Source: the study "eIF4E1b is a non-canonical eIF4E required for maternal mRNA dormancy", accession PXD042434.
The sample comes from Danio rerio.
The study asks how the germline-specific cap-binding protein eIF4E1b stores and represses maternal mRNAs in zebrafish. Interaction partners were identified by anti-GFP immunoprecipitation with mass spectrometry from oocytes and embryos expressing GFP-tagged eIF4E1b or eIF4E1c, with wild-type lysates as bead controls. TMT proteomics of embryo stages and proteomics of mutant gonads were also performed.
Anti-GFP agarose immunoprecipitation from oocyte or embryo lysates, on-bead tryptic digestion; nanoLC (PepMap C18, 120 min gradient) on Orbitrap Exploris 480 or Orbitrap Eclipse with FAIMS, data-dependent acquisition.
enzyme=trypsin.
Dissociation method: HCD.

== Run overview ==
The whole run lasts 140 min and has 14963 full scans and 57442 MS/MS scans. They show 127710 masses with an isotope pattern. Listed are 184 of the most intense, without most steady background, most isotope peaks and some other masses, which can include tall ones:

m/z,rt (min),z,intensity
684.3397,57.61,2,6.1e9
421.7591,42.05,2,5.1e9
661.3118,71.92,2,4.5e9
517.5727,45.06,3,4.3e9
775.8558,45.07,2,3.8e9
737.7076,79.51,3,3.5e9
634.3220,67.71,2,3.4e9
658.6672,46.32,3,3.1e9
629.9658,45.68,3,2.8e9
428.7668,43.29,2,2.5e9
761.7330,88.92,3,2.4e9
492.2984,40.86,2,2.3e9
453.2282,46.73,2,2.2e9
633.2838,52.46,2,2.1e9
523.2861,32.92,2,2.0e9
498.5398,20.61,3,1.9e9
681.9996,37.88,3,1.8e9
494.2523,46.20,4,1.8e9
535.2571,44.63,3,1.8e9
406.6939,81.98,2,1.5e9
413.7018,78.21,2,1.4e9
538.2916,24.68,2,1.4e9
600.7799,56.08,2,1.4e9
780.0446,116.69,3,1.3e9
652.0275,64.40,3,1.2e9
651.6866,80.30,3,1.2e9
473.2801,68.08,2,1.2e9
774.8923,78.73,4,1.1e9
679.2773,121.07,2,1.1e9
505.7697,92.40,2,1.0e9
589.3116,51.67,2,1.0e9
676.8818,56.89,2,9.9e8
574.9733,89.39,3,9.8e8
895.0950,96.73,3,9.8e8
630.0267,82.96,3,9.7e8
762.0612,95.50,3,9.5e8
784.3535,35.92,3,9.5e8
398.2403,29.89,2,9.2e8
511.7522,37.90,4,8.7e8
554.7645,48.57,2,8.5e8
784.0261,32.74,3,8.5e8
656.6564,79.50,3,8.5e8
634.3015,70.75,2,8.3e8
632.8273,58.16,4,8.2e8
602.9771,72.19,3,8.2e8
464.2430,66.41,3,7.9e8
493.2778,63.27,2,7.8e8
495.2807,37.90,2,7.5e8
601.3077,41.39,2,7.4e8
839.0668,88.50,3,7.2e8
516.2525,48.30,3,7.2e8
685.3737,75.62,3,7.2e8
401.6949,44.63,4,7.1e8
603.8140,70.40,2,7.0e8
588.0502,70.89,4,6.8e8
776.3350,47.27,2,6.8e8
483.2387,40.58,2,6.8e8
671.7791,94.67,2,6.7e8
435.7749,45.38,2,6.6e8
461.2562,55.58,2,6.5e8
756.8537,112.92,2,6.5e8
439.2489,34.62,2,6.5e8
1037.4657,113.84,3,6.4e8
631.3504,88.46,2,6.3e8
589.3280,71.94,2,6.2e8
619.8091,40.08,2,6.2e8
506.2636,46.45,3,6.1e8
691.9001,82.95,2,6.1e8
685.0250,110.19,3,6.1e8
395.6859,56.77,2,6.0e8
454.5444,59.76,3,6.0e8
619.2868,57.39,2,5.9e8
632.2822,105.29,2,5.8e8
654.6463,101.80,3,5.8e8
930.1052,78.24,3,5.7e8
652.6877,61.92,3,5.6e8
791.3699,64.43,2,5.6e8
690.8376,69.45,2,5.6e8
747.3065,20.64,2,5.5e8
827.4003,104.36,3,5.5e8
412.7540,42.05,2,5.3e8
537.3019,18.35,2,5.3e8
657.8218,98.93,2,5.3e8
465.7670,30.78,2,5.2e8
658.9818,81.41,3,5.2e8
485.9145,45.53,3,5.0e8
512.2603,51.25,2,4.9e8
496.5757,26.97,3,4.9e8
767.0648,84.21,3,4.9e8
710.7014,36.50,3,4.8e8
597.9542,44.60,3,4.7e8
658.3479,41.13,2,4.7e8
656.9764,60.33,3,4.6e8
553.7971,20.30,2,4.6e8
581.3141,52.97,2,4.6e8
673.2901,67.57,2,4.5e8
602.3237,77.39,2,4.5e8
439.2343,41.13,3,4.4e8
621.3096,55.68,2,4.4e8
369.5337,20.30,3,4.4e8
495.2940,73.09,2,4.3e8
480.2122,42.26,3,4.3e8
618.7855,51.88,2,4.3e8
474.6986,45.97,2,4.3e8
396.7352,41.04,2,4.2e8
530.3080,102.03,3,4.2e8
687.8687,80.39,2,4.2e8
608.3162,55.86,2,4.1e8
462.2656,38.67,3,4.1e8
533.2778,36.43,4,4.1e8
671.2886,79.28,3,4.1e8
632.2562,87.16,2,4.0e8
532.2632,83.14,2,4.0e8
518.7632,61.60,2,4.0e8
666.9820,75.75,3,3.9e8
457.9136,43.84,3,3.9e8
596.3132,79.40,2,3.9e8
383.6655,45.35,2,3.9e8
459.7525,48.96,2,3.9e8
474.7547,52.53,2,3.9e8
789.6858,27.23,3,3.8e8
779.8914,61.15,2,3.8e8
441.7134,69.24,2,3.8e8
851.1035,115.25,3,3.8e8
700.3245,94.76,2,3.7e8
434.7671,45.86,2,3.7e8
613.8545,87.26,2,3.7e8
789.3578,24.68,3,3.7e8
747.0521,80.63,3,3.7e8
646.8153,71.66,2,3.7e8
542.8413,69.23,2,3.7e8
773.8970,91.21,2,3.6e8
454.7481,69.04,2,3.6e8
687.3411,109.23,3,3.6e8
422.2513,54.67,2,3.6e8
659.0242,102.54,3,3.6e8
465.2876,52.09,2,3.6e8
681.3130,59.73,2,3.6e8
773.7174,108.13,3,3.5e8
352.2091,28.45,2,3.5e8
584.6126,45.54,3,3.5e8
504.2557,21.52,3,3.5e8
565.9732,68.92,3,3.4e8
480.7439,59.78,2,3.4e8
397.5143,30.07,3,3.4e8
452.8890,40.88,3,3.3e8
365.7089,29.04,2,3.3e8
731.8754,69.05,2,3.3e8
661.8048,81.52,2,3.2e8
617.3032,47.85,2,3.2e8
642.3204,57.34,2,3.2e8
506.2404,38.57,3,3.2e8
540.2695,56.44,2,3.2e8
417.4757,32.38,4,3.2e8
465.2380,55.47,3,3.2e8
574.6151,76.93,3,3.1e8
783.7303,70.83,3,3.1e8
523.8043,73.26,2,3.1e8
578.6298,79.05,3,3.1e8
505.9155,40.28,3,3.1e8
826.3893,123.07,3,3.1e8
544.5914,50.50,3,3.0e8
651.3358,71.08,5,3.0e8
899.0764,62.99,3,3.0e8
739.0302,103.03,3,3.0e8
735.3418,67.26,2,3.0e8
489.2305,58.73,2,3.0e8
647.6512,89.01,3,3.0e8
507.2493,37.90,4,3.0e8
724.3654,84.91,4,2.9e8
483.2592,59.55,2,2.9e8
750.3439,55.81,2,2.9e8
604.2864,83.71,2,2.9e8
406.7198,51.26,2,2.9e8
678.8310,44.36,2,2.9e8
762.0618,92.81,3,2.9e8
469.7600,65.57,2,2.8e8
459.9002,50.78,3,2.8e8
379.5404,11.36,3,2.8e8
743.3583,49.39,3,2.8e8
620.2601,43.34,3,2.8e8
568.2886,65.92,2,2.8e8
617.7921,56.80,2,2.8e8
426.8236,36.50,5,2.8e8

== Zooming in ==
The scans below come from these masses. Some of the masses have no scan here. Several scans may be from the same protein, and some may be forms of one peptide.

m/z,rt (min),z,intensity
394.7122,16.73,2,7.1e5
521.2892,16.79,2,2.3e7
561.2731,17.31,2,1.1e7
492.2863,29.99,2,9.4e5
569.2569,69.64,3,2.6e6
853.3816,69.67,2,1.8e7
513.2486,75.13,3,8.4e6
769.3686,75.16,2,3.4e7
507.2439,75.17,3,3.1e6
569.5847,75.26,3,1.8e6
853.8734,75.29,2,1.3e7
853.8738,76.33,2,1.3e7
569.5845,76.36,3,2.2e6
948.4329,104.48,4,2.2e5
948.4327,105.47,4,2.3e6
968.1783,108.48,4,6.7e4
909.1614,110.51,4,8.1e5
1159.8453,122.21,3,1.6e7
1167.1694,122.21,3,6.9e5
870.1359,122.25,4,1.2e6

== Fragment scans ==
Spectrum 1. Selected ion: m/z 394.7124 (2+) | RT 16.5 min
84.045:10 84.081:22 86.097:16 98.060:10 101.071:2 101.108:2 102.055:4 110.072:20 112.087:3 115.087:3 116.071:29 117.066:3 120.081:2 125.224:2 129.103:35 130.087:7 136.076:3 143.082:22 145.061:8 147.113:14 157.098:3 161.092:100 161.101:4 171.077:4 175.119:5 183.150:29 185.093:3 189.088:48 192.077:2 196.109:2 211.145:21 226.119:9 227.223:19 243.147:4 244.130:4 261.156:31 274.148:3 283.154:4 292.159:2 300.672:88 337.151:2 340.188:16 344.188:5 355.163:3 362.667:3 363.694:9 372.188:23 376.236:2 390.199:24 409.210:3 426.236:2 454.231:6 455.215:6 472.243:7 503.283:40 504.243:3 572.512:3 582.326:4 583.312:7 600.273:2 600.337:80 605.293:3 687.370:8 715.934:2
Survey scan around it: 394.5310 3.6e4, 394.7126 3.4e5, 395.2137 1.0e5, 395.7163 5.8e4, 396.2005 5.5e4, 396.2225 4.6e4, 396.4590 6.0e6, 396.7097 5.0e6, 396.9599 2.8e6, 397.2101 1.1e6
Fragment matches:
147.11	y1
261.16	y2
390.20	y3
503.28	y4
600.34	y5
300.67	y5 2+
687.37	y6
344.19	y6 2+
189.09	b2
129.10	y1-H2O
130.09	y1-NH3
243.15	y2-H2O
244.13	y2-NH3
372.19	y3-H2O
582.33	y5-H2O
583.31	y5-NH3
292.16	y5-NH3 2+
171.08	b2-H2O
161.09	a2
157.10	internal SP-CO
183.15	internal PL-CO
185.09	internal SP
211.15	internal PL
340.19	internal PLE
454.23	internal PLEN
84.05	imm E-H2O
84.08	imm K-NH3
86.10	imm L/I
101.11	imm K
102.06	imm E
Suggested sequence: TSPLENK (almost certain, 99%)
Source protein: Eukaryotic translation initiation factor 4E transporter isoform X1 (eif4enif1, A0AC58JRD3)

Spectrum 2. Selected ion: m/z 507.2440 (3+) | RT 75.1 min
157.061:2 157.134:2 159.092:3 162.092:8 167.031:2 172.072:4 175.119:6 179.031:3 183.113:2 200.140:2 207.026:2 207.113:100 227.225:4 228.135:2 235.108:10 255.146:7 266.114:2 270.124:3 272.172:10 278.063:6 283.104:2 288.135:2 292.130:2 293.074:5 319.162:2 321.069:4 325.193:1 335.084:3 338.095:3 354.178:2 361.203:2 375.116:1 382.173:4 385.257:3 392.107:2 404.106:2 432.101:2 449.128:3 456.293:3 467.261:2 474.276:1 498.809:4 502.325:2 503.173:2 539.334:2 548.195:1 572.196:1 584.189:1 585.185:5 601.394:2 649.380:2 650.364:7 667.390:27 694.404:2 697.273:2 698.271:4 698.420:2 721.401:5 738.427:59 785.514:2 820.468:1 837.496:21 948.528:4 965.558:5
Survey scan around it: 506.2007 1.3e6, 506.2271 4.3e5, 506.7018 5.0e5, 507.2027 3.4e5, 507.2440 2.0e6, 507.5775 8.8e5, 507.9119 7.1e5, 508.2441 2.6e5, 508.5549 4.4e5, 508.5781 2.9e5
Fragment matches:
175.12	y1
272.17	y2
385.26	y3
456.29	y4
539.33	y5
667.39	y6
738.43	y7
837.50	y8
965.56	y9
235.11	b2
292.13	b3
255.15	y2-NH3
649.38	y6-H2O
650.36	y6-NH3
325.19	y6-H2O 2+
721.40	y7-NH3
361.20	y7-NH3 2+
820.47	y8-NH3
948.53	y9-NH3
474.28	y9-H2O 2+
207.11	a2
172.07	internal GGG
179.03	internal GC[+45.9877]-CO
200.14	internal QV-CO
207.03	internal GC[+45.9877]
228.14	internal QV
278.06	internal C[+45.9877]Q
321.07	internal GGGC[+45.9877]
335.08	internal GC[+45.9877]Q
354.18	internal AQT[-18.0106]A
392.11	internal GGC[+45.9877]Q
Suggested sequence: SFGGGC[+45.9877]QVAQT[-18.0106]ALPR (about even, 40%); or other (about even, 60%)
Source protein: Eukaryotic translation initiation factor 4E transporter isoform X1 (eif4enif1, A0AC58JRD3), if the peptide is right

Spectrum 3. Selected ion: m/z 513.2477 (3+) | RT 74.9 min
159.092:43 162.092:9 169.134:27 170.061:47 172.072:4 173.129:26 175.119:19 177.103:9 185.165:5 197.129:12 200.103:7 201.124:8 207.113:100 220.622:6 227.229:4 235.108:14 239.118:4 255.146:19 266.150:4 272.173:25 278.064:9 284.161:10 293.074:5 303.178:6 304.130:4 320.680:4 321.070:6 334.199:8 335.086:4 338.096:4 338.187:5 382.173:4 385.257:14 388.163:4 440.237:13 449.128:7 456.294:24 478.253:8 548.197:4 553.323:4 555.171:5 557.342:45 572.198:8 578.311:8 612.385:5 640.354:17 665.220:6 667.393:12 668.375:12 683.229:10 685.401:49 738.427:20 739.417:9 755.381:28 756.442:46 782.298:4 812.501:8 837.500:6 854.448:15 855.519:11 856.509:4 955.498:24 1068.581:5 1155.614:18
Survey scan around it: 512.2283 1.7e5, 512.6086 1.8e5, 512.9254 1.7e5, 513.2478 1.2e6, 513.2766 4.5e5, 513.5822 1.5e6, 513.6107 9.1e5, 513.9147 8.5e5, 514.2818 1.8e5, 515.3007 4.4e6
Fragment matches:
175.12	y1
272.17	y2
385.26	y3
456.29	y4
557.34	y5
685.40	y6
756.44	y7
235.11	b2
555.17	b6
683.23	b7
782.30	b8
255.15	y2-NH3
667.39	y6-H2O
668.38	y6-NH3
334.20	y6-H2O 2+
738.43	y7-H2O
739.42	y7-NH3
837.50	y8-H2O
388.16	b5-H2O
665.22	b7-H2O
207.11	a2
172.07	internal GGG
200.10	internal AQ
278.06	internal C[+45.9877]Q
321.07	internal GGGC[+45.9877]
335.09	internal GC[+45.9877]Q
Suggested sequence: SFGGGC[+45.9877]QVAQTALPR (highly likely, 90%)
Source protein: Eukaryotic translation initiation factor 4E transporter isoform X1 (eif4enif1, A0AC58JRD3)
Probably co-isolated: WPVSLTVDSLHQR, 3+, precursor 513.28. Ions: y2 303.18, y3 440.24, y4 553.32, y5 640.35, y6 755.38, y7 854.45, y8 955.50, y9 1068.58, y10 1155.61

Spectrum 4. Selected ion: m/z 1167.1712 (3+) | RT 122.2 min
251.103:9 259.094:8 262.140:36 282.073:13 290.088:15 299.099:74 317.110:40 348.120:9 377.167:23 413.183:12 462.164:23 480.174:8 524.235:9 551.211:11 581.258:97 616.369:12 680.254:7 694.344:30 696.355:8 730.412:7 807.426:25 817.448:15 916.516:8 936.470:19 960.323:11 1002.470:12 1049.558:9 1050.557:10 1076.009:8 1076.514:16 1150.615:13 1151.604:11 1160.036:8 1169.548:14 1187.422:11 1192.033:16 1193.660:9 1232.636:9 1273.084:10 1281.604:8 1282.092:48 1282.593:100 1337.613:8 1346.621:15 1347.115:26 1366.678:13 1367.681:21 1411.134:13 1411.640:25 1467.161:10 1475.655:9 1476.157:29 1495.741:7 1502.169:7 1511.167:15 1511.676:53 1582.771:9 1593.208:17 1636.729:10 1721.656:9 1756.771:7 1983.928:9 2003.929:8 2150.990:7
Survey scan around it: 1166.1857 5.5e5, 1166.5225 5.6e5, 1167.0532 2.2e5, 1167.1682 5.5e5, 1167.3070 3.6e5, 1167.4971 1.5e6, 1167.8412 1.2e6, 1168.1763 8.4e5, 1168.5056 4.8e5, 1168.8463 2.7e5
Fragment matches: nothing assigned
Suggested sequence: not identified

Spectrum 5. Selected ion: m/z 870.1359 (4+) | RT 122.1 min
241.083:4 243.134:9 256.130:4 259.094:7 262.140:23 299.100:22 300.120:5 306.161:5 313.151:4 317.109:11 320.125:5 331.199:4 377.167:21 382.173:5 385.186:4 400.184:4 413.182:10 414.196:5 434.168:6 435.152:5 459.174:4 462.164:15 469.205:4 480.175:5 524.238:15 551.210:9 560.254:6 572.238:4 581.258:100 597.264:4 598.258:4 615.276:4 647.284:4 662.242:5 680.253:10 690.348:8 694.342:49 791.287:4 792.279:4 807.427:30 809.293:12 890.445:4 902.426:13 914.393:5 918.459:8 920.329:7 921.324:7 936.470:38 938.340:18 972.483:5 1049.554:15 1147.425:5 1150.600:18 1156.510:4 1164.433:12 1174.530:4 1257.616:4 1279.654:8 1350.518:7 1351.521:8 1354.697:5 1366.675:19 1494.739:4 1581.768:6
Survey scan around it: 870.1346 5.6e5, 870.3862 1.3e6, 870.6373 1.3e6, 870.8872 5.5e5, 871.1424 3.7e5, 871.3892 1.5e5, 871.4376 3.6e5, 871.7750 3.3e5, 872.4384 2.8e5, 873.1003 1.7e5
Fragment matches:
262.14	y2
377.17	y3
524.24	y4
581.26	y5
694.34	y6
807.43	y7
936.47	y8
1049.55	y9
1150.60	y10
1279.65	y11
1366.68	y12
1494.74	y13
1581.77	y14
890.45	y16 2+
317.11	b3
480.18	b4
551.21	b5
680.25	b6
809.29	b7
938.34	b8
1164.43	b10
1350.52	b11
918.46	y8-H2O
299.10	b3-H2O
462.16	b4-H2O
662.24	b6-H2O
791.29	b7-H2O
920.33	b8-H2O
241.08	internal EE-H2O
243.13	internal IE
256.13	internal GPT
259.09	internal EE
313.15	internal GGPT
320.13	internal GFD
413.18	internal PEW
414.20	internal PTSQ
435.15	internal GFDD
459.17	internal AEEE
560.25	internal PEWF
647.28	internal PEWFS
921.32	b8-H2O isotope
1351.52	b11 isotope
Suggested sequence: NDSYAEEEPEWFSGGPTSQSETIELIGFDDK (almost certain, 99%)
Source protein: Eukaryotic translation initiation factor 4E transporter isoform X1 (eif4enif1, A0AC58JRD3)

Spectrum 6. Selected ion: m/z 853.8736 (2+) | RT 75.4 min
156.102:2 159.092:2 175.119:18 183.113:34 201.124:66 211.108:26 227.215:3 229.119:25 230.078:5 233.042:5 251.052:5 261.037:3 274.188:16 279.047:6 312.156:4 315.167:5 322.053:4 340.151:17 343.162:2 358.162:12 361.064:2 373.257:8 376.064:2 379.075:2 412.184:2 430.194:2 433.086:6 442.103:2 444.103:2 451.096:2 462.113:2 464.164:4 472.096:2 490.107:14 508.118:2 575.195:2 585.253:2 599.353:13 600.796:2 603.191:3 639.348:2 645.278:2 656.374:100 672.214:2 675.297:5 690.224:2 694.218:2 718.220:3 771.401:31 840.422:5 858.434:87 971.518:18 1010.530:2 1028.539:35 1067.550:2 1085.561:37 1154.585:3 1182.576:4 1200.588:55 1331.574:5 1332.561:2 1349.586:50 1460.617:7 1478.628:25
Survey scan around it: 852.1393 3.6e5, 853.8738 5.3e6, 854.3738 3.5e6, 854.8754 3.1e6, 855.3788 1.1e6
Fragment matches:
175.12	y1
274.19	y2
373.26	y3
599.35	y5
656.37	y6
771.40	y7
858.43	y8
971.52	y9
1028.54	y10
1085.56	y11
1200.59	y12
600.80	y12 2+
1349.59	y13
675.30	y13 2+
1478.63	y14
229.12	b2
358.16	b3
639.35	y6-NH3
840.42	y8-H2O
1010.53	y10-H2O
1067.55	y11-H2O
1182.58	y12-H2O
1331.57	y13-H2O
1332.56	y13-NH3
1460.62	y14-H2O
211.11	b2-H2O
340.15	b3-H2O
718.22	b7-H2O
201.12	a2
230.08	internal N[+0.9840]GG
251.05	internal EC[+45.9877]-CO
261.04	internal EC[+45.9877]-H2O
279.05	internal EC[+45.9877]
315.17	internal GGLS
322.05	internal C[+45.9877]N[+0.9840]G
343.16	internal N[+0.9840]GGL
379.08	internal C[+45.9877]N[+0.9840]GG
451.10	internal EC[+45.9877]N[+0.9840]G
Suggested sequence: EVEC[+45.9877]N[+0.9840]GGLSDGPEVVR (highly likely, 90%)
Source protein: Eukaryotic translation initiation factor 4E transporter isoform X1 (eif4enif1, A0AC58JRD3)

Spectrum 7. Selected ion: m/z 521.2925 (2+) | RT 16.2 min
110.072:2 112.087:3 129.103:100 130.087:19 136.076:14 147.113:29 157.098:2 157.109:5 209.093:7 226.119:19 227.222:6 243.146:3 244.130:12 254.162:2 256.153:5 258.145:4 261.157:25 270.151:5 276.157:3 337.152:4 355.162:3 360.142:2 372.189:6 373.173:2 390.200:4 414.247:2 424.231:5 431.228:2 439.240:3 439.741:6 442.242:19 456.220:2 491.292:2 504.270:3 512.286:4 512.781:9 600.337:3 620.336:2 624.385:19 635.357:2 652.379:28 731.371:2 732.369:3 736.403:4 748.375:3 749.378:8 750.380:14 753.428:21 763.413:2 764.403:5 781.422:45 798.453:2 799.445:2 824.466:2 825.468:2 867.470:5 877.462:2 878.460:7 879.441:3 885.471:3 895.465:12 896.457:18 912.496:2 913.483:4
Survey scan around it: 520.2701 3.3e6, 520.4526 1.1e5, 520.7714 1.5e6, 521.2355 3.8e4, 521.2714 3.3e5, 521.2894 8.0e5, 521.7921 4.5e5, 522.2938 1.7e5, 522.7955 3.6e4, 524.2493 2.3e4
Relative to scan 1, this peptide measures about 253.16 Da heavier. Shared peaks include scan 1's y1, y2, y3 and y5. Shifted by that mass: that scan's b2 to 442.24 (b4 here).
Fragment matches:
147.11	y1
261.16	y2
390.20	y3
600.34	y5
885.47	y8
254.16	b2
442.24	b4
270.15	b5 2+
652.38	b6
781.42	b7
895.47	b8
129.10	y1-H2O
130.09	y1-NH3
243.15	y2-H2O
244.13	y2-NH3
372.19	y3-H2O
373.17	y3-NH3
424.23	b4-H2O
635.36	b6-NH3
763.41	b7-H2O
764.40	b7-NH3
877.46	b8-H2O
414.25	a4
624.39	a6
753.43	a7
867.47	a8
512.29	prec-H2O 2+
512.78	prec-NH3 2+
112.09	imm R-NH3
Suggested sequence: RPTSPLENK (highly likely, 90%)
Source protein: Eukaryotic translation initiation factor 4E transporter isoform X1 (eif4enif1, A0AC58JRD3)

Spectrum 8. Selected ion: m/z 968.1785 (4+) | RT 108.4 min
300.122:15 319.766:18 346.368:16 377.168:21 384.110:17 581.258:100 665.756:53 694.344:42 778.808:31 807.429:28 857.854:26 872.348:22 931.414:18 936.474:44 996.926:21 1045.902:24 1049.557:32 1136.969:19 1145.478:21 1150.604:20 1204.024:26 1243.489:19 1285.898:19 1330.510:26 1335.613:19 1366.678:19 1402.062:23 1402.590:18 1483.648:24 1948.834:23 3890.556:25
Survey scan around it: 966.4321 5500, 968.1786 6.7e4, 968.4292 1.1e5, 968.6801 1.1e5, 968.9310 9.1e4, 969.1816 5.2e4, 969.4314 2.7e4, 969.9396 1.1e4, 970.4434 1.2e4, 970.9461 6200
Relative to scan 5, the neutral mass is about 392.17 Da heavier. Recurring here: scan 5's y3, y5, y6, y7, y8, y9, y10 and y12. Moved by the same mass: that scan's b4 to 872.35 (b6 here), b8 to 1330.51 (b10 here).
Fragment matches:
377.17	y3
581.26	y5
694.34	y6
807.43	y7
936.47	y8
1049.56	y9
1150.60	y10
1366.68	y12
872.35	b6
1330.51	b10
665.76	b10 2+
778.81	b12 2+
996.93	b17-H3PO4 2+
1402.06	b24-H2O 2+
Suggested sequence: RRNDS(ph)YAEEEPEWFSGGPTSQSETIELIGFDDK (more likely than not, 80%); or other (less likely, 20%)
Source protein: Eukaryotic translation initiation factor 4E transporter isoform X1 (eif4enif1, A0AC58JRD3), if the peptide is right

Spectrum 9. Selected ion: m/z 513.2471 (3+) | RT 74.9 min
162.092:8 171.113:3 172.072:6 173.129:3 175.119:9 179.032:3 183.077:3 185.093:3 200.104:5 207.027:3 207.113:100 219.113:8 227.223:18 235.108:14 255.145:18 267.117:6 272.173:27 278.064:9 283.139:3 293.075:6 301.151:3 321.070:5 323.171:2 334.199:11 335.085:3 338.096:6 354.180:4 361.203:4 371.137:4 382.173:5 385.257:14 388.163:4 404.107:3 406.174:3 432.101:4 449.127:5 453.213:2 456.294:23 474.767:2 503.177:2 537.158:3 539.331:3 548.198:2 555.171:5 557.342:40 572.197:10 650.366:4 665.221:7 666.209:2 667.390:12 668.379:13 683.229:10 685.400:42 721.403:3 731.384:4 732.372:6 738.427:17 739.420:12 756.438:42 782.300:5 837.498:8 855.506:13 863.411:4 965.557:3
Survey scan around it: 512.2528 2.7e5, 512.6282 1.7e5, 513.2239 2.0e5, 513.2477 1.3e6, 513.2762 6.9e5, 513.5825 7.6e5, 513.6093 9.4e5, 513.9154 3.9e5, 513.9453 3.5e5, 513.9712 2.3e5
The same precursor as scan 3 and at about the same time. The peaks in common include scan 3's b8, y1, y2, y3, y4, y5, y6 and y7.
Fragment matches:
175.12	y1
272.17	y2
385.26	y3
456.29	y4
557.34	y5
685.40	y6
756.44	y7
855.51	y8
235.11	b2
406.17	b5
555.17	b6
683.23	b7
782.30	b8
255.15	y2-NH3
539.33	y5-H2O
667.39	y6-H2O
668.38	y6-NH3
334.20	y6-H2O 2+
738.43	y7-H2O
837.50	y8-H2O
965.56	y9-H2O
388.16	b5-H2O
537.16	b6-H2O
665.22	b7-H2O
666.21	b7-NH3
207.11	a2
171.11	internal VA
172.07	internal GGG
179.03	internal GC[+45.9877]-CO
200.10	internal AQ
207.03	internal GC[+45.9877]
278.06	internal C[+45.9877]Q
283.14	internal AQT-H2O
301.15	internal AQT
321.07	internal GGGC[+45.9877]
335.09	internal GC[+45.9877]Q
Suggested sequence: SFGGGC[+45.9877]QVAQTALPR (highly likely, 90%)
Source protein: Eukaryotic translation initiation factor 4E transporter isoform X1 (eif4enif1, A0AC58JRD3)

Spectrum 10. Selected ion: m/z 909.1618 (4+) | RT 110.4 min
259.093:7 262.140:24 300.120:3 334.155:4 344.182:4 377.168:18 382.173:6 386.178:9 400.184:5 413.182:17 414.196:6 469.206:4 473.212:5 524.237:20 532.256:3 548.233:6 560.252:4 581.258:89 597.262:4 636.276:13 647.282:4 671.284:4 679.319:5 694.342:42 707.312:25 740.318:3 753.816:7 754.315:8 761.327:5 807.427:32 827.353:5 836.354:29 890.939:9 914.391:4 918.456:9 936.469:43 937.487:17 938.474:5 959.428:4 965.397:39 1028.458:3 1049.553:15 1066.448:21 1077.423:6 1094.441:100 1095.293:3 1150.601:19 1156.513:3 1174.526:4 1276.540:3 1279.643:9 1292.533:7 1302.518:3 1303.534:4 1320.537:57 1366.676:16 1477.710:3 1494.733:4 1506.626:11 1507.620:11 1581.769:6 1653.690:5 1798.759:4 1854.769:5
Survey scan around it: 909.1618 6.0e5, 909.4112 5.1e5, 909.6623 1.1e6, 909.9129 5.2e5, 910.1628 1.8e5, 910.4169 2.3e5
Compared with scan 5, the neutral mass is about 156.10 Da heavier. The peaks in common include that scan's y7, y8, y9, y10, y11, y12, y13 and y14. Moved by the same mass: that scan's b3 to 473.21 (b4 here), b4 to 636.28 (b5 here), b5 to 707.31 (b6 here), b6 to 836.35 (b7 here), b7 to 965.40 (b8 here).
Fragment matches:
262.14	y2
377.17	y3
524.24	y4
581.26	y5
694.34	y6
807.43	y7
936.47	y8
1049.55	y9
1150.60	y10
1279.64	y11
1366.68	y12
1494.73	y13
1581.77	y14
386.18	b3
473.21	b4
636.28	b5
707.31	b6
836.35	b7
965.40	b8
1094.44	b9
1320.54	b11
1506.63	b12
753.82	b12 2+
1653.69	b13
827.35	b13 2+
1854.77	b16
918.46	y8-H2O
1477.71	y13-NH3
1077.42	b9-NH3
1302.52	b11-H2O
679.32	a6
1066.45	a9
259.09	internal EE
334.16	internal WF
344.18	internal ETI
413.18	internal PEW
560.25	internal PEWF
647.28	internal PEWFS
754.32	b12 2+ isotope
1507.62	b12 isotope
Suggested sequence: RNDSYAEEEPEWFSGGPTSQSETIELIGFDDK (almost certain, 99%)
Source protein: Eukaryotic translation initiation factor 4E transporter isoform X1 (eif4enif1, A0AC58JRD3)

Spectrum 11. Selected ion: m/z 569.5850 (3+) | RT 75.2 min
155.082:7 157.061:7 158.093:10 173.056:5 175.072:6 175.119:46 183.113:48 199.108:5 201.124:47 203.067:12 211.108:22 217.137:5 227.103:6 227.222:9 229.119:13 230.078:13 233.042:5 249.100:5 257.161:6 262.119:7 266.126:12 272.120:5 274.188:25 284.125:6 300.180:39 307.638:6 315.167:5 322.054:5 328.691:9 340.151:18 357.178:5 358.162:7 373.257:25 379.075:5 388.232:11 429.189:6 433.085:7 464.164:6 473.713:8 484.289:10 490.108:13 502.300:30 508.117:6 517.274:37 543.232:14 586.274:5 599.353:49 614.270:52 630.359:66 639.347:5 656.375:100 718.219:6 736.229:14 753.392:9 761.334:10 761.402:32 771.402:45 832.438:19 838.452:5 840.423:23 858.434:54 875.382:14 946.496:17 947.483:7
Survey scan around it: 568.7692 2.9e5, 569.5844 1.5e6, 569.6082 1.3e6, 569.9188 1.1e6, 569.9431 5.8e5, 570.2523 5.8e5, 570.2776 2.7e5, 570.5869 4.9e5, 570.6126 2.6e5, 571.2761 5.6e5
Same neutral mass as scan 6, in a different charge state and at about the same time. Shared peaks include that scan's b3, y1, y2, y3, y5, y6, y7 and y8.
Fragment matches:
175.12	y1
274.19	y2
373.26	y3
502.30	y4
599.35	y5
300.18	y5 2+
656.38	y6
328.69	y6 2+
771.40	y7
858.43	y8
229.12	b2
358.16	b3
736.23	b7
158.09	y1-NH3
257.16	y2-NH3
484.29	y4-H2O
639.35	y6-NH3
753.39	y7-H2O
840.42	y8-H2O
211.11	b2-H2O
340.15	b3-H2O
718.22	b7-H2O
201.12	a2
155.08	internal GP
173.06	internal N[+0.9840]G
175.07	internal SD-CO
199.11	internal PE-CO
203.07	internal SD
227.10	internal PE
230.08	internal N[+0.9840]GG
284.13	internal GPE
315.17	internal GGLS
322.05	internal C[+45.9877]N[+0.9840]G
379.08	internal C[+45.9877]N[+0.9840]GG
Suggested sequence: EVEC[+45.9877]N[+0.9840]GGLSDGPEVVR (highly likely, 85%); or other (less likely, 15%)
Source protein: Eukaryotic translation initiation factor 4E transporter isoform X1 (eif4enif1, A0AC58JRD3)

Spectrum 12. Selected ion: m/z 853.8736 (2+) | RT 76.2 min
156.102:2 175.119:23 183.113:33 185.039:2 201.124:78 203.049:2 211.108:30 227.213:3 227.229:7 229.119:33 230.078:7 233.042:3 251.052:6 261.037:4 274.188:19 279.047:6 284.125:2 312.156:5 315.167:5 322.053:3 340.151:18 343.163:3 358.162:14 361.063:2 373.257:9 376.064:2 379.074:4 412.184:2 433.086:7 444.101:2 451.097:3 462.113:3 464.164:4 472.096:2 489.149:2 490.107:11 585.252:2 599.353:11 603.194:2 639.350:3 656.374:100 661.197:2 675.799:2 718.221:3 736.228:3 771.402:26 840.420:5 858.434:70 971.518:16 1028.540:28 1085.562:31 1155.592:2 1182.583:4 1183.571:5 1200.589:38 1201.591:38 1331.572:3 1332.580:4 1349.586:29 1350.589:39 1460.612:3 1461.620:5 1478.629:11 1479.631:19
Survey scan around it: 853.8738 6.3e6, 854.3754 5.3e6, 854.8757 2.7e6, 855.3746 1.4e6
The same precursor as scan 6. Recurring here: scan 6's y7, y8, y9, y10, y11, y12, y13 and y14.
Fragment matches:
175.12	y1
274.19	y2
373.26	y3
599.35	y5
656.37	y6
771.40	y7
858.43	y8
971.52	y9
1028.54	y10
1085.56	y11
1200.59	y12
1349.59	y13
1478.63	y14
229.12	b2
358.16	b3
736.23	b7
639.35	y6-NH3
840.42	y8-H2O
1182.58	y12-H2O
1183.57	y12-NH3
1331.57	y13-H2O
1460.61	y14-H2O
211.11	b2-H2O
340.15	b3-H2O
489.15	b4-H2O
661.20	b6-H2O
718.22	b7-H2O
201.12	a2
230.08	internal N[+0.9840]GG
251.05	internal EC[+45.9877]-CO
261.04	internal EC[+45.9877]-H2O
279.05	internal EC[+45.9877]
284.13	internal GPE
315.17	internal GGLS
322.05	internal C[+45.9877]N[+0.9840]G
343.16	internal N[+0.9840]GGL
379.07	internal C[+45.9877]N[+0.9840]GG
451.10	internal EC[+45.9877]N[+0.9840]G
1201.59	y12 isotope
1332.58	y13-H2O isotope
1350.59	y13 isotope
1461.62	y14-H2O isotope
1479.63	y14 isotope
Suggested sequence: EVEC[+45.9877]N[+0.9840]GGLSDGPEVVR (highly likely, 90%)
Source protein: Eukaryotic translation initiation factor 4E transporter isoform X1 (eif4enif1, A0AC58JRD3)

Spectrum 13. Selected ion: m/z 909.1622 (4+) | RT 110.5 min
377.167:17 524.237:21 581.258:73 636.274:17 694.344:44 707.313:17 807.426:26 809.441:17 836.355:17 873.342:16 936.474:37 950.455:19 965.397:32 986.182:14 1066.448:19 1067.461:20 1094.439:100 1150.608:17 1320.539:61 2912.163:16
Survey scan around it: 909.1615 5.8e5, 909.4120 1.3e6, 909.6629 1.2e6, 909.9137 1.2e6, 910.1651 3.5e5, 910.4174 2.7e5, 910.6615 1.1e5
The same precursor as scan 10 and at about the same time. Recurring here: that scan's b11, y3, y4, y5, y6, y7, y8 and y10.
Fragment matches:
377.17	y3
524.24	y4
581.26	y5
694.34	y6
807.43	y7
936.47	y8
1150.61	y10
636.27	b5
707.31	b6
836.36	b7
965.40	b8
1094.44	b9
1320.54	b11
1066.45	a9
1067.46	a9 isotope
Suggested sequence: RNDSYAEEEPEWFSGGPTSQSETIELIGFDDK (highly likely, 90%)
Source protein: Eukaryotic translation initiation factor 4E transporter isoform X1 (eif4enif1, A0AC58JRD3)

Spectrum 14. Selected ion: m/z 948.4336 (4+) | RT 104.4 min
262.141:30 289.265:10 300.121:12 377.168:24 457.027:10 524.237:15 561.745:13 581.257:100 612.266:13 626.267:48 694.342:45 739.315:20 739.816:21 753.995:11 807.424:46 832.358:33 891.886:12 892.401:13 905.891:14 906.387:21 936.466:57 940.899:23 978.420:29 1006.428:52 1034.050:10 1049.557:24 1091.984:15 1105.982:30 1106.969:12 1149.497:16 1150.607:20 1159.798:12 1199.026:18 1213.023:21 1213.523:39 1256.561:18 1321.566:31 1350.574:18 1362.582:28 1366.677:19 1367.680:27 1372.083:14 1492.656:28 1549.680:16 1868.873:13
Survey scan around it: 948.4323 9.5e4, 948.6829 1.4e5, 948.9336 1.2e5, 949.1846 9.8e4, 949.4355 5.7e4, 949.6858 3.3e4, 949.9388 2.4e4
Relative to scan 13, the neutral mass is about 157.09 Da heavier. The peaks in common include that scan's y3, y4, y5, y6, y7, y8 and y10.
Fragment matches:
262.14	y2
377.17	y3
524.24	y4
581.26	y5
694.34	y6
807.42	y7
936.47	y8
1049.56	y9
1150.61	y10
1366.68	y12
561.75	b9 2+
626.27	b10 2+
739.32	b12 2+
832.36	b13 2+
905.89	b14 2+
1006.43	b17 2+
1213.02	b21 2+
1492.66	b26 2+
940.90	b15-NH3 2+
1362.58	b24-H2O 2+
739.82	b12 2+ isotope
906.39	b14 2+ isotope
1213.52	b21 2+ isotope
1367.68	y12 isotope
Suggested sequence: RRN(deam)DSYAEEEPEWFSGGPTSQSETIELIGFDDK (highly likely, 90%)
Source protein: Eukaryotic translation initiation factor 4E transporter isoform X1 (eif4enif1, A0AC58JRD3)

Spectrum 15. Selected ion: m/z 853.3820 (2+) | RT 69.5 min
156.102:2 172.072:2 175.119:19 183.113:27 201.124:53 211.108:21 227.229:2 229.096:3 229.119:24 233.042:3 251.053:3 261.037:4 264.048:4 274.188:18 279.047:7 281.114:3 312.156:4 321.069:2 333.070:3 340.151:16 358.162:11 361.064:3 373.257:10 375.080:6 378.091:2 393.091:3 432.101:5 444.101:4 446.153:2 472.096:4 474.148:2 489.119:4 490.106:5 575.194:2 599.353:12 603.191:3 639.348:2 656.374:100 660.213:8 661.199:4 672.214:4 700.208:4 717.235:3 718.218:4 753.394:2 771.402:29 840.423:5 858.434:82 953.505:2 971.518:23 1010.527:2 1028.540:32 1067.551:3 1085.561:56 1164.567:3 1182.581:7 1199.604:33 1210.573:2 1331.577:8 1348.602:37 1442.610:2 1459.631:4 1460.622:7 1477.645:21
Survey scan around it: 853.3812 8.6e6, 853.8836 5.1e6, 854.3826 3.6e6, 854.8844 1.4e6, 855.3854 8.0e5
Relative to scan 6, the neutral mass is about 0.98 Da lighter. Shared peaks include scan 6's y3, y5, y6, y7, y8, y9, y10 and y11. Shifted by that mass: that scan's y12 to 1199.60, y13 to 1348.60, y14 to 1477.65.
Fragment matches:
175.12	y1
274.19	y2
373.26	y3
599.35	y5
656.37	y6
771.40	y7
858.43	y8
971.52	y9
1028.54	y10
1085.56	y11
1199.60	y12
1348.60	y13
1477.65	y14
229.12	b2
358.16	b3
639.35	y6-NH3
753.39	y7-H2O
840.42	y8-H2O
953.51	y9-H2O
1010.53	y10-H2O
1067.55	y11-H2O
1182.58	y12-NH3
1331.58	y13-NH3
1459.63	y14-H2O
1460.62	y14-NH3
211.11	b2-H2O
340.15	b3-H2O
603.19	b5-H2O
660.21	b6-H2O
661.20	b6-NH3
717.24	b7-H2O
718.22	b7-NH3
201.12	a2
172.07	internal NG
251.05	internal EC[+45.9877]-CO
261.04	internal EC[+45.9877]-H2O
264.05	internal C[+45.9877]N
279.05	internal EC[+45.9877]
321.07	internal C[+45.9877]NG
375.08	internal EC[+45.9877]N-H2O
378.09	internal C[+45.9877]NGG
393.09	internal EC[+45.9877]N
Suggested sequence: EVEC[+45.9877]NGGLSDGPEVVR (highly likely, 90%)
Source protein: Eukaryotic translation initiation factor 4E transporter isoform X1 (eif4enif1, A0AC58JRD3)

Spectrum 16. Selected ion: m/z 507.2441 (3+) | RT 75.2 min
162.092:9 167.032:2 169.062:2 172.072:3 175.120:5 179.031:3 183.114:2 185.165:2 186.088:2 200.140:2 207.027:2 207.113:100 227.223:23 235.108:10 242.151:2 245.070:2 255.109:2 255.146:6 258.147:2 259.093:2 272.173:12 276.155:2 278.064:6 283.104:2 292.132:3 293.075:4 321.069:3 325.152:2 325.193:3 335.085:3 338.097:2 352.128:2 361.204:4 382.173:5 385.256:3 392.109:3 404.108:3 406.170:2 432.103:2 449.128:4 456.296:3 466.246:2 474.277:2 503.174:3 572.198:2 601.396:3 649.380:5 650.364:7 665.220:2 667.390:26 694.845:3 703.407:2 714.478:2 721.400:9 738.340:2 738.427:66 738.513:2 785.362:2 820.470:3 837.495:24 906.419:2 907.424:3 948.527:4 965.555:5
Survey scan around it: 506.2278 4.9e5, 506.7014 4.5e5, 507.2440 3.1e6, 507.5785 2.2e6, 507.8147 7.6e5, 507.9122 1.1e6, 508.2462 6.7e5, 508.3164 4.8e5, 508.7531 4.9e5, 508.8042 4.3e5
Fragment matches:
175.12	y1
272.17	y2
385.26	y3
456.30	y4
667.39	y6
738.43	y7
837.50	y8
965.56	y9
235.11	b2
292.13	b3
406.17	b5
255.15	y2-NH3
649.38	y6-H2O
650.36	y6-NH3
325.19	y6-H2O 2+
721.40	y7-NH3
361.20	y7-NH3 2+
820.47	y8-NH3
948.53	y9-NH3
474.28	y9-H2O 2+
665.22	b7-H2O
207.11	a2
172.07	internal GGG
179.03	internal GC[+45.9877]-CO
207.03	internal GC[+45.9877]
278.06	internal C[+45.9877]Q
321.07	internal GGGC[+45.9877]
335.09	internal GC[+45.9877]Q
392.11	internal GGC[+45.9877]Q
Suggested sequence: SFGGGC[+45.9877]QVAQT[-18.0106]ALPR (about even, 40%); or other (about even, 60%)
Source protein: Eukaryotic translation initiation factor 4E transporter isoform X1 (eif4enif1, A0AC58JRD3), if the peptide is right

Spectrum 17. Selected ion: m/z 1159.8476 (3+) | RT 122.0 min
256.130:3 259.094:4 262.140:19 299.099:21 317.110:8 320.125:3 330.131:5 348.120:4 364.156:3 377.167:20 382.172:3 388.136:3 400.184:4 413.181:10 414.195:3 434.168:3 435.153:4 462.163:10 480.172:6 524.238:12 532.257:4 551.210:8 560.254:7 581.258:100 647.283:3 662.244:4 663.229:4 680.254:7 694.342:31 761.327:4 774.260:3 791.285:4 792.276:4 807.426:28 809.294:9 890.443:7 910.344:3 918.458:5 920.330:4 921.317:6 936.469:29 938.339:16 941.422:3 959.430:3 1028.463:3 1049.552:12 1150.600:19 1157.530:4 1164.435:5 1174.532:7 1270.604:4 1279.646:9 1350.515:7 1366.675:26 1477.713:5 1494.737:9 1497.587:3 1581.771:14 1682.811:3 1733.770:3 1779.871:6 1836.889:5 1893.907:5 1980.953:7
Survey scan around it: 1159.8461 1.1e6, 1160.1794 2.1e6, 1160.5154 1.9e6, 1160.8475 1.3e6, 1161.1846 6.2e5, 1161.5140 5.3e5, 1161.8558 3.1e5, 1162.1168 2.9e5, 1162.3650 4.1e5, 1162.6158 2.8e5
Same neutral mass as scan 5, at another charge and at about the same time. Shared peaks include scan 5's y8, y9, y10, y11, y12, y13, y14 and y16 2+.
Fragment matches:
262.14	y2
377.17	y3
524.24	y4
581.26	y5
694.34	y6
807.43	y7
936.47	y8
1049.55	y9
1150.60	y10
1279.65	y11
1366.68	y12
1494.74	y13
1581.77	y14
1682.81	y15
1779.87	y16
890.44	y16 2+
1836.89	y17
1893.91	y18
1980.95	y19
1270.60	y23 2+
317.11	b3
480.17	b4
551.21	b5
680.25	b6
809.29	b7
938.34	b8
1164.44	b10
1350.52	b11
1497.59	b12
918.46	y8-H2O
1477.71	y13-NH3
299.10	b3-H2O
462.16	b4-H2O
662.24	b6-H2O
663.23	b6-NH3
791.29	b7-H2O
792.28	b7-NH3
920.33	b8-H2O
921.32	b8-NH3
910.34	a8
256.13	internal GPT
259.09	internal EE
320.13	internal GFD
330.13	internal AEE
388.14	internal EEE
413.18	internal PEW
435.15	internal GFDD
560.25	internal PEWF
647.28	internal PEWFS
Suggested sequence: NDSYAEEEPEWFSGGPTSQSETIELIGFDDK (almost certain, 99%)
Source protein: Eukaryotic translation initiation factor 4E transporter isoform X1 (eif4enif1, A0AC58JRD3)

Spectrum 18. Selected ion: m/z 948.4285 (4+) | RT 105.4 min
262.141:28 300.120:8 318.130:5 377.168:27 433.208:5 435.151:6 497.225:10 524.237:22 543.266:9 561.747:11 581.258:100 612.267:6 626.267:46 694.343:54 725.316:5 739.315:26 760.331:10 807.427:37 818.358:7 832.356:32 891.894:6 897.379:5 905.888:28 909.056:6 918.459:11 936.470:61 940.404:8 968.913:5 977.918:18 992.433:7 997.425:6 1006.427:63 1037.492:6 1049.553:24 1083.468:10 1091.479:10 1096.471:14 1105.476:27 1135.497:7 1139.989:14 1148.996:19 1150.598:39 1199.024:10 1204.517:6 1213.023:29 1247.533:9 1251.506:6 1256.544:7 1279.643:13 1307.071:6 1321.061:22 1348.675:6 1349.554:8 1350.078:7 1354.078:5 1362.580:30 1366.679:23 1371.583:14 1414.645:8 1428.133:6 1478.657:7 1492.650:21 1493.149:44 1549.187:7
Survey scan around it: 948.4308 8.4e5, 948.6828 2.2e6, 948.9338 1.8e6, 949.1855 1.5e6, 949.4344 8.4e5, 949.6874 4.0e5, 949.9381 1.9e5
The same precursor as scan 14. Recurring here: scan 14's y4, y5, y6, y7, y8, y9, y10 and y12.
Fragment matches:
262.14	y2
377.17	y3
524.24	y4
581.26	y5
694.34	y6
807.43	y7
936.47	y8
1049.55	y9
1150.60	y10
1279.64	y11
1366.68	y12
543.27	b4
497.23	b8 2+
561.75	b9 2+
626.27	b10 2+
739.32	b12 2+
832.36	b13 2+
905.89	b14 2+
977.92	b16 2+
1006.43	b17 2+
1105.48	b19 2+
1149.00	b20 2+
1213.02	b21 2+
1256.54	b22 2+
1321.06	b23 2+
1371.58	b24 2+
1428.13	b25 2+
1492.65	b26 2+
1549.19	b27 2+
918.46	y8-H2O
1348.68	y12-H2O
897.38	b14-NH3 2+
940.40	b15-H2O 2+
968.91	b16-H2O 2+
997.43	b17-H2O 2+
1096.47	b19-H2O 2+
1139.99	b20-H2O 2+
1204.52	b21-NH3 2+
1247.53	b22-H2O 2+
1362.58	b24-H2O 2+
300.12	internal SET-H2O
318.13	internal SET
433.21	internal IGFD
435.15	internal GFDD
1493.15	b26 2+ isotope
Suggested sequence: RRN(deam)DSYAEEEPEWFSGGPTSQSETIELIGFDDK (highly likely, 95%)
Source protein: Eukaryotic translation initiation factor 4E transporter isoform X1 (eif4enif1, A0AC58JRD3)

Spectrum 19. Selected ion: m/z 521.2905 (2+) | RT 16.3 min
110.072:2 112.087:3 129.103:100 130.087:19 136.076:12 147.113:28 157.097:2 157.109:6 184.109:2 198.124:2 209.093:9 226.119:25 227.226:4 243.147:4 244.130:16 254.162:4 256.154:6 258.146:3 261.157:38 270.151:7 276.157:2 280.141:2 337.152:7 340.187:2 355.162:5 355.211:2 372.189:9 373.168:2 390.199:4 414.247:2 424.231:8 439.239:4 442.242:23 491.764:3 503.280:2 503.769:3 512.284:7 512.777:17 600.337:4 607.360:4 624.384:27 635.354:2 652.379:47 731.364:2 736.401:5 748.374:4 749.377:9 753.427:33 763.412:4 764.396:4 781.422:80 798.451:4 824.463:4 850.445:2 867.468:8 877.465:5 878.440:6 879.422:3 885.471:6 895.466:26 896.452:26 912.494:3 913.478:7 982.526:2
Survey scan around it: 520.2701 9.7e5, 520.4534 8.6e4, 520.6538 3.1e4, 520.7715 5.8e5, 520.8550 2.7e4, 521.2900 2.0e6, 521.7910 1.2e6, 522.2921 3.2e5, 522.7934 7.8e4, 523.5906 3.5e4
Same precursor as scan 7 and at about the same time. The peaks in common include that scan's b6, b7, b8, y1, y2, y3, y5 and y8.
Fragment matches:
147.11	y1
261.16	y2
390.20	y3
503.28	y4
600.34	y5
885.47	y8
254.16	b2
355.21	b3
442.24	b4
270.15	b5 2+
652.38	b6
781.42	b7
895.47	b8
129.10	y1-H2O
130.09	y1-NH3
243.15	y2-H2O
244.13	y2-NH3
372.19	y3-H2O
424.23	b4-H2O
635.35	b6-NH3
763.41	b7-H2O
764.40	b7-NH3
878.44	b8-NH3
414.25	a4
624.38	a6
753.43	a7
867.47	a8
512.28	prec-H2O 2+
512.78	prec-NH3 2+
340.19	internal PLE
112.09	imm R-NH3
Suggested sequence: RPTSPLENK (almost certain, 99%)
Source protein: Eukaryotic translation initiation factor 4E transporter isoform X1 (eif4enif1, A0AC58JRD3)

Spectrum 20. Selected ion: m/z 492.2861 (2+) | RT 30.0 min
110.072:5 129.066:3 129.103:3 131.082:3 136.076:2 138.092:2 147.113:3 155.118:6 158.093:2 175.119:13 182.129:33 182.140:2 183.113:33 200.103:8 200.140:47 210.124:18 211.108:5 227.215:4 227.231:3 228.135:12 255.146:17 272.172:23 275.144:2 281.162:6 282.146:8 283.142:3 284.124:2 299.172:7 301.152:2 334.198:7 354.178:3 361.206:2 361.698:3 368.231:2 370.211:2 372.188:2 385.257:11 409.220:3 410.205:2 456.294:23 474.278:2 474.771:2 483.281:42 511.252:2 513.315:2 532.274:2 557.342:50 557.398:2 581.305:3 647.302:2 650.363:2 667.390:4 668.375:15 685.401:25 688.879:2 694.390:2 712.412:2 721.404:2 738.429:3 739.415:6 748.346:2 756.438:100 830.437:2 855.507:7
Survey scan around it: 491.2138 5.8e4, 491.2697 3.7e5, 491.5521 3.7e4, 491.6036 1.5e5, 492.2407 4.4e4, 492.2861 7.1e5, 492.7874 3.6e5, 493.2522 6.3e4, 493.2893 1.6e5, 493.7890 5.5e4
Compared with scan 9, this peptide measures about 554.16 Da lighter. Shared peaks include that scan's y1, y2, y3, y4, y5, y6, y7 and y8. Moved by the same mass: that scan's b8 to 228.14 (b2 here).
Fragment matches:
175.12	y1
272.17	y2
385.26	y3
456.29	y4
557.34	y5
685.40	y6
756.44	y7
855.51	y8
228.14	b2
299.17	b3
158.09	y1-NH3
255.15	y2-NH3
368.23	y3-NH3
667.39	y6-H2O
668.38	y6-NH3
334.20	y6-H2O 2+
738.43	y7-H2O
739.42	y7-NH3
370.21	y7-NH3 2+
210.12	b2-H2O
211.11	b2-NH3
281.16	b3-H2O
282.15	b3-NH3
409.22	b4-H2O
410.21	b4-NH3
511.25	b5-NH3
581.31	b6-H2O
694.39	b7-H2O
200.14	a2
483.28	prec-H2O 2+
200.10	internal AQ
283.14	internal AQT-H2O
301.15	internal AQT
372.19	internal AQTA
Suggested sequence: QVAQTALPR (almost certain, 99%)
Source protein: Eukaryotic translation initiation factor 4E transporter isoform X1 (eif4enif1, A0AC58JRD3)

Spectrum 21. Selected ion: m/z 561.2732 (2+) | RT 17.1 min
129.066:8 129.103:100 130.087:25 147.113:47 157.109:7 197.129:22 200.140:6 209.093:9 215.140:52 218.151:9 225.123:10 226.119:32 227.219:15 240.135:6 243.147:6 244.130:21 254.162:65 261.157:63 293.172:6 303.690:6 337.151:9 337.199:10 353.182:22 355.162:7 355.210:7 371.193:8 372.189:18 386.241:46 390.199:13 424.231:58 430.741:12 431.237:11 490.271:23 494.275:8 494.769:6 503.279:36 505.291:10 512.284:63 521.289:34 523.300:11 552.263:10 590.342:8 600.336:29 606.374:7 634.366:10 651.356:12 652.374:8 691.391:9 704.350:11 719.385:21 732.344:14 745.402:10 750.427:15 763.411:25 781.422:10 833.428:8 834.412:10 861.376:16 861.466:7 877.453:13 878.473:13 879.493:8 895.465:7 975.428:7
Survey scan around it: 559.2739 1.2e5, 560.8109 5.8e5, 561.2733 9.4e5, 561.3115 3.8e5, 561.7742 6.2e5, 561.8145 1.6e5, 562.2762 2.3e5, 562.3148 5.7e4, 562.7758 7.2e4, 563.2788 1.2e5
Compared with scan 7, the neutral mass is about 79.96 Da heavier. The peaks in common include that scan's b2, y1, y2, y3 and y5. Moved by the same mass: that scan's b6 to 732.34, b8 to 975.43.
Fragment matches:
147.11	y1
261.16	y2
390.20	y3
503.28	y4
600.34	y5
254.16	b2
355.21	b3
732.34	b6
975.43	b8
129.10	y1-H2O
130.09	y1-NH3
243.15	y2-H2O
244.13	y2-NH3
372.19	y3-H2O
337.20	b3-H2O
424.23	b4-H3PO4
521.29	b5-H3PO4
634.37	b6-H3PO4
763.41	b7-H3PO4
877.45	b8-H3PO4
704.35	a6
512.28	prec-H3PO4 2+
552.26	prec-H2O 2+
Suggested sequence: RPTS(ph)PLENK (almost certain, 98%)
Source protein: Eukaryotic translation initiation factor 4E transporter isoform X1 (eif4enif1, A0AC58JRD3)

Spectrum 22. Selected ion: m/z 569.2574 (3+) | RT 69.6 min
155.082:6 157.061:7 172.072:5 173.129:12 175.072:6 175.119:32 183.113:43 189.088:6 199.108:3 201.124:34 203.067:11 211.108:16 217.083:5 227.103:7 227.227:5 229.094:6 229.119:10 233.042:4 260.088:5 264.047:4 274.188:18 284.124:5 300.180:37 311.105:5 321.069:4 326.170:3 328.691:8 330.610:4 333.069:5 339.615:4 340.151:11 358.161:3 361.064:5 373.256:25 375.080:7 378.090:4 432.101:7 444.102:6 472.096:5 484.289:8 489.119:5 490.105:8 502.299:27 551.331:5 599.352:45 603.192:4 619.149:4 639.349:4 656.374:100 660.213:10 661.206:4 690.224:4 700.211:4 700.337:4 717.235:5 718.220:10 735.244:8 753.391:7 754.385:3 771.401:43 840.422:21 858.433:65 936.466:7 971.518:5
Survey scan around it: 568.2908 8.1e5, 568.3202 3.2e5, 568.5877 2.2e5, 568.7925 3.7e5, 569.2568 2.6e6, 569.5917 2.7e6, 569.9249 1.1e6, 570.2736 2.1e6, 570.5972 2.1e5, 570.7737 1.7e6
The same neutral mass as scan 15, at another charge and at about the same time. Shared peaks include scan 15's y1, y2, y3, y5, y6, y7, y8 and y9.
Fragment matches:
175.12	y1
274.19	y2
373.26	y3
502.30	y4
599.35	y5
300.18	y5 2+
656.37	y6
328.69	y6 2+
771.40	y7
858.43	y8
971.52	y9
229.12	b2
358.16	b3
735.24	b7
484.29	y4-H2O
639.35	y6-NH3
753.39	y7-H2O
840.42	y8-H2O
211.11	b2-H2O
340.15	b3-H2O
603.19	b5-H2O
660.21	b6-H2O
717.24	b7-H2O
718.22	b7-NH3
201.12	a2
155.08	internal GP
172.07	internal NG
175.07	internal SD-CO
199.11	internal PE-CO
203.07	internal SD
227.10	internal PE
229.09	internal NGG
260.09	internal SDG
264.05	internal C[+45.9877]N
284.12	internal GPE
321.07	internal C[+45.9877]NG
326.17	internal PEV
378.09	internal C[+45.9877]NGG
Suggested sequence: EVEC[+45.9877]NGGLSDGPEVVR (highly likely, 90%)
Source protein: Eukaryotic translation initiation factor 4E transporter isoform X1 (eif4enif1, A0AC58JRD3)

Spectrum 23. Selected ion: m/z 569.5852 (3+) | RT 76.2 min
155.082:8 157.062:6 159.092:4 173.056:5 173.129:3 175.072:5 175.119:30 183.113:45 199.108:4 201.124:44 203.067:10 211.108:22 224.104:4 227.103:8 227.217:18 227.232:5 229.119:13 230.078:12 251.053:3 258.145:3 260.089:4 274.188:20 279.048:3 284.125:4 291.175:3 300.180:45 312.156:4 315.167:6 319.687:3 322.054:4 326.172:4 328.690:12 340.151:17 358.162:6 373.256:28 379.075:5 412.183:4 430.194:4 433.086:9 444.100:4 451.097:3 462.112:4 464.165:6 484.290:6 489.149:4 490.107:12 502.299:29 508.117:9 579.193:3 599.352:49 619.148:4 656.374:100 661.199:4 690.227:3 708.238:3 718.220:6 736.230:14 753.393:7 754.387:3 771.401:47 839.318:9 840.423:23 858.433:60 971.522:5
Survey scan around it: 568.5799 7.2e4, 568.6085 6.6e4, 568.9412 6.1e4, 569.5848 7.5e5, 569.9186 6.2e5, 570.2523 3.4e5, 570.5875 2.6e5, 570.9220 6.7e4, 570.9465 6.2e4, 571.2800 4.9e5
The same precursor as scan 11. Recurring here: scan 11's y3, y4, y5, y5 2+, y6, y6 2+, y7 and y8.
Fragment matches:
175.12	y1
274.19	y2
373.26	y3
502.30	y4
599.35	y5
300.18	y5 2+
656.37	y6
328.69	y6 2+
771.40	y7
858.43	y8
971.52	y9
229.12	b2
358.16	b3
736.23	b7
484.29	y4-H2O
291.18	y5-H2O 2+
319.69	y6-H2O 2+
753.39	y7-H2O
840.42	y8-H2O
211.11	b2-H2O
340.15	b3-H2O
489.15	b4-H2O
661.20	b6-H2O
718.22	b7-H2O
201.12	a2
708.24	a7
155.08	internal GP
173.06	internal N[+0.9840]G
175.07	internal SD-CO
199.11	internal PE-CO
203.07	internal SD
227.10	internal PE
230.08	internal N[+0.9840]GG
251.05	internal EC[+45.9877]-CO
258.15	internal GLS
260.09	internal SDG
279.05	internal EC[+45.9877]
284.13	internal GPE
315.17	internal GGLS
322.05	internal C[+45.9877]N[+0.9840]G
326.17	internal PEV
379.08	internal C[+45.9877]N[+0.9840]GG
451.10	internal EC[+45.9877]N[+0.9840]G
Suggested sequence: EVEC[+45.9877]N[+0.9840]GGLSDGPEVVR (highly likely, 90%)
Source protein: Eukaryotic translation initiation factor 4E transporter isoform X1 (eif4enif1, A0AC58JRD3)

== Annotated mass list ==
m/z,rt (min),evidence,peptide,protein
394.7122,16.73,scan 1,TSPLENK,eif4enif1
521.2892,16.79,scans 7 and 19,RPTSPLENK,eif4enif1
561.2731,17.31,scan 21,RPTS(ph)PLENK,eif4enif1
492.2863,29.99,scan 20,QVAQTALPR,eif4enif1
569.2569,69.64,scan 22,EVEC[+45.9877]NGGLSDGPEVVR,eif4enif1
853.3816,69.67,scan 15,EVEC[+45.9877]NGGLSDGPEVVR,eif4enif1
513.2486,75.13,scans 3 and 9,SFGGGC[+45.9877]QVAQTALPR,eif4enif1
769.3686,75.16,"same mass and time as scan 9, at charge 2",SFGGGC[+45.9877]QVAQTALPR,eif4enif1
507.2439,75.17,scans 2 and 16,SFGGGC[+45.9877]QVAQT[-18.0106]ALPR (only a guess),"eif4enif1, if the peptide is right"
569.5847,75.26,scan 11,EVEC[+45.9877]N[+0.9840]GGLSDGPEVVR,eif4enif1
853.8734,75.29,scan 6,EVEC[+45.9877]N[+0.9840]GGLSDGPEVVR,eif4enif1
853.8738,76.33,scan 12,EVEC[+45.9877]N[+0.9840]GGLSDGPEVVR,eif4enif1
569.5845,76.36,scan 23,EVEC[+45.9877]N[+0.9840]GGLSDGPEVVR,eif4enif1
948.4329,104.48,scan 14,RRN(deam)DSYAEEEPEWFSGGPTSQSETIELIGFDDK,eif4enif1
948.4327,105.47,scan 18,RRN(deam)DSYAEEEPEWFSGGPTSQSETIELIGFDDK,eif4enif1
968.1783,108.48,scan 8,RRNDS(ph)YAEEEPEWFSGGPTSQSETIELIGFDDK (uncertain),"eif4enif1, if the peptide is right"
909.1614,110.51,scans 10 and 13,RNDSYAEEEPEWFSGGPTSQSETIELIGFDDK,eif4enif1
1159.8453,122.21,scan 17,NDSYAEEEPEWFSGGPTSQSETIELIGFDDK,eif4enif1
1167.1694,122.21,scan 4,unlabelled,-
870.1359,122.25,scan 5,NDSYAEEEPEWFSGGPTSQSETIELIGFDDK,eif4enif1

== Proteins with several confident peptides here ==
- Scans 1, 3, 5, 6, 7, 9, 10, 11, 12, 13, 14, 15, 17, 18, 19, 20, 21, 22 and 23: 8 peptides of Eukaryotic translation initiation factor 4E transporter isoform X1 (eif4enif1, A0AC58JRD3). These scans cover residues 115-138, 199-231 and 252-267 of its 944 residues. Scans 2, 8 and 16 may belong here too.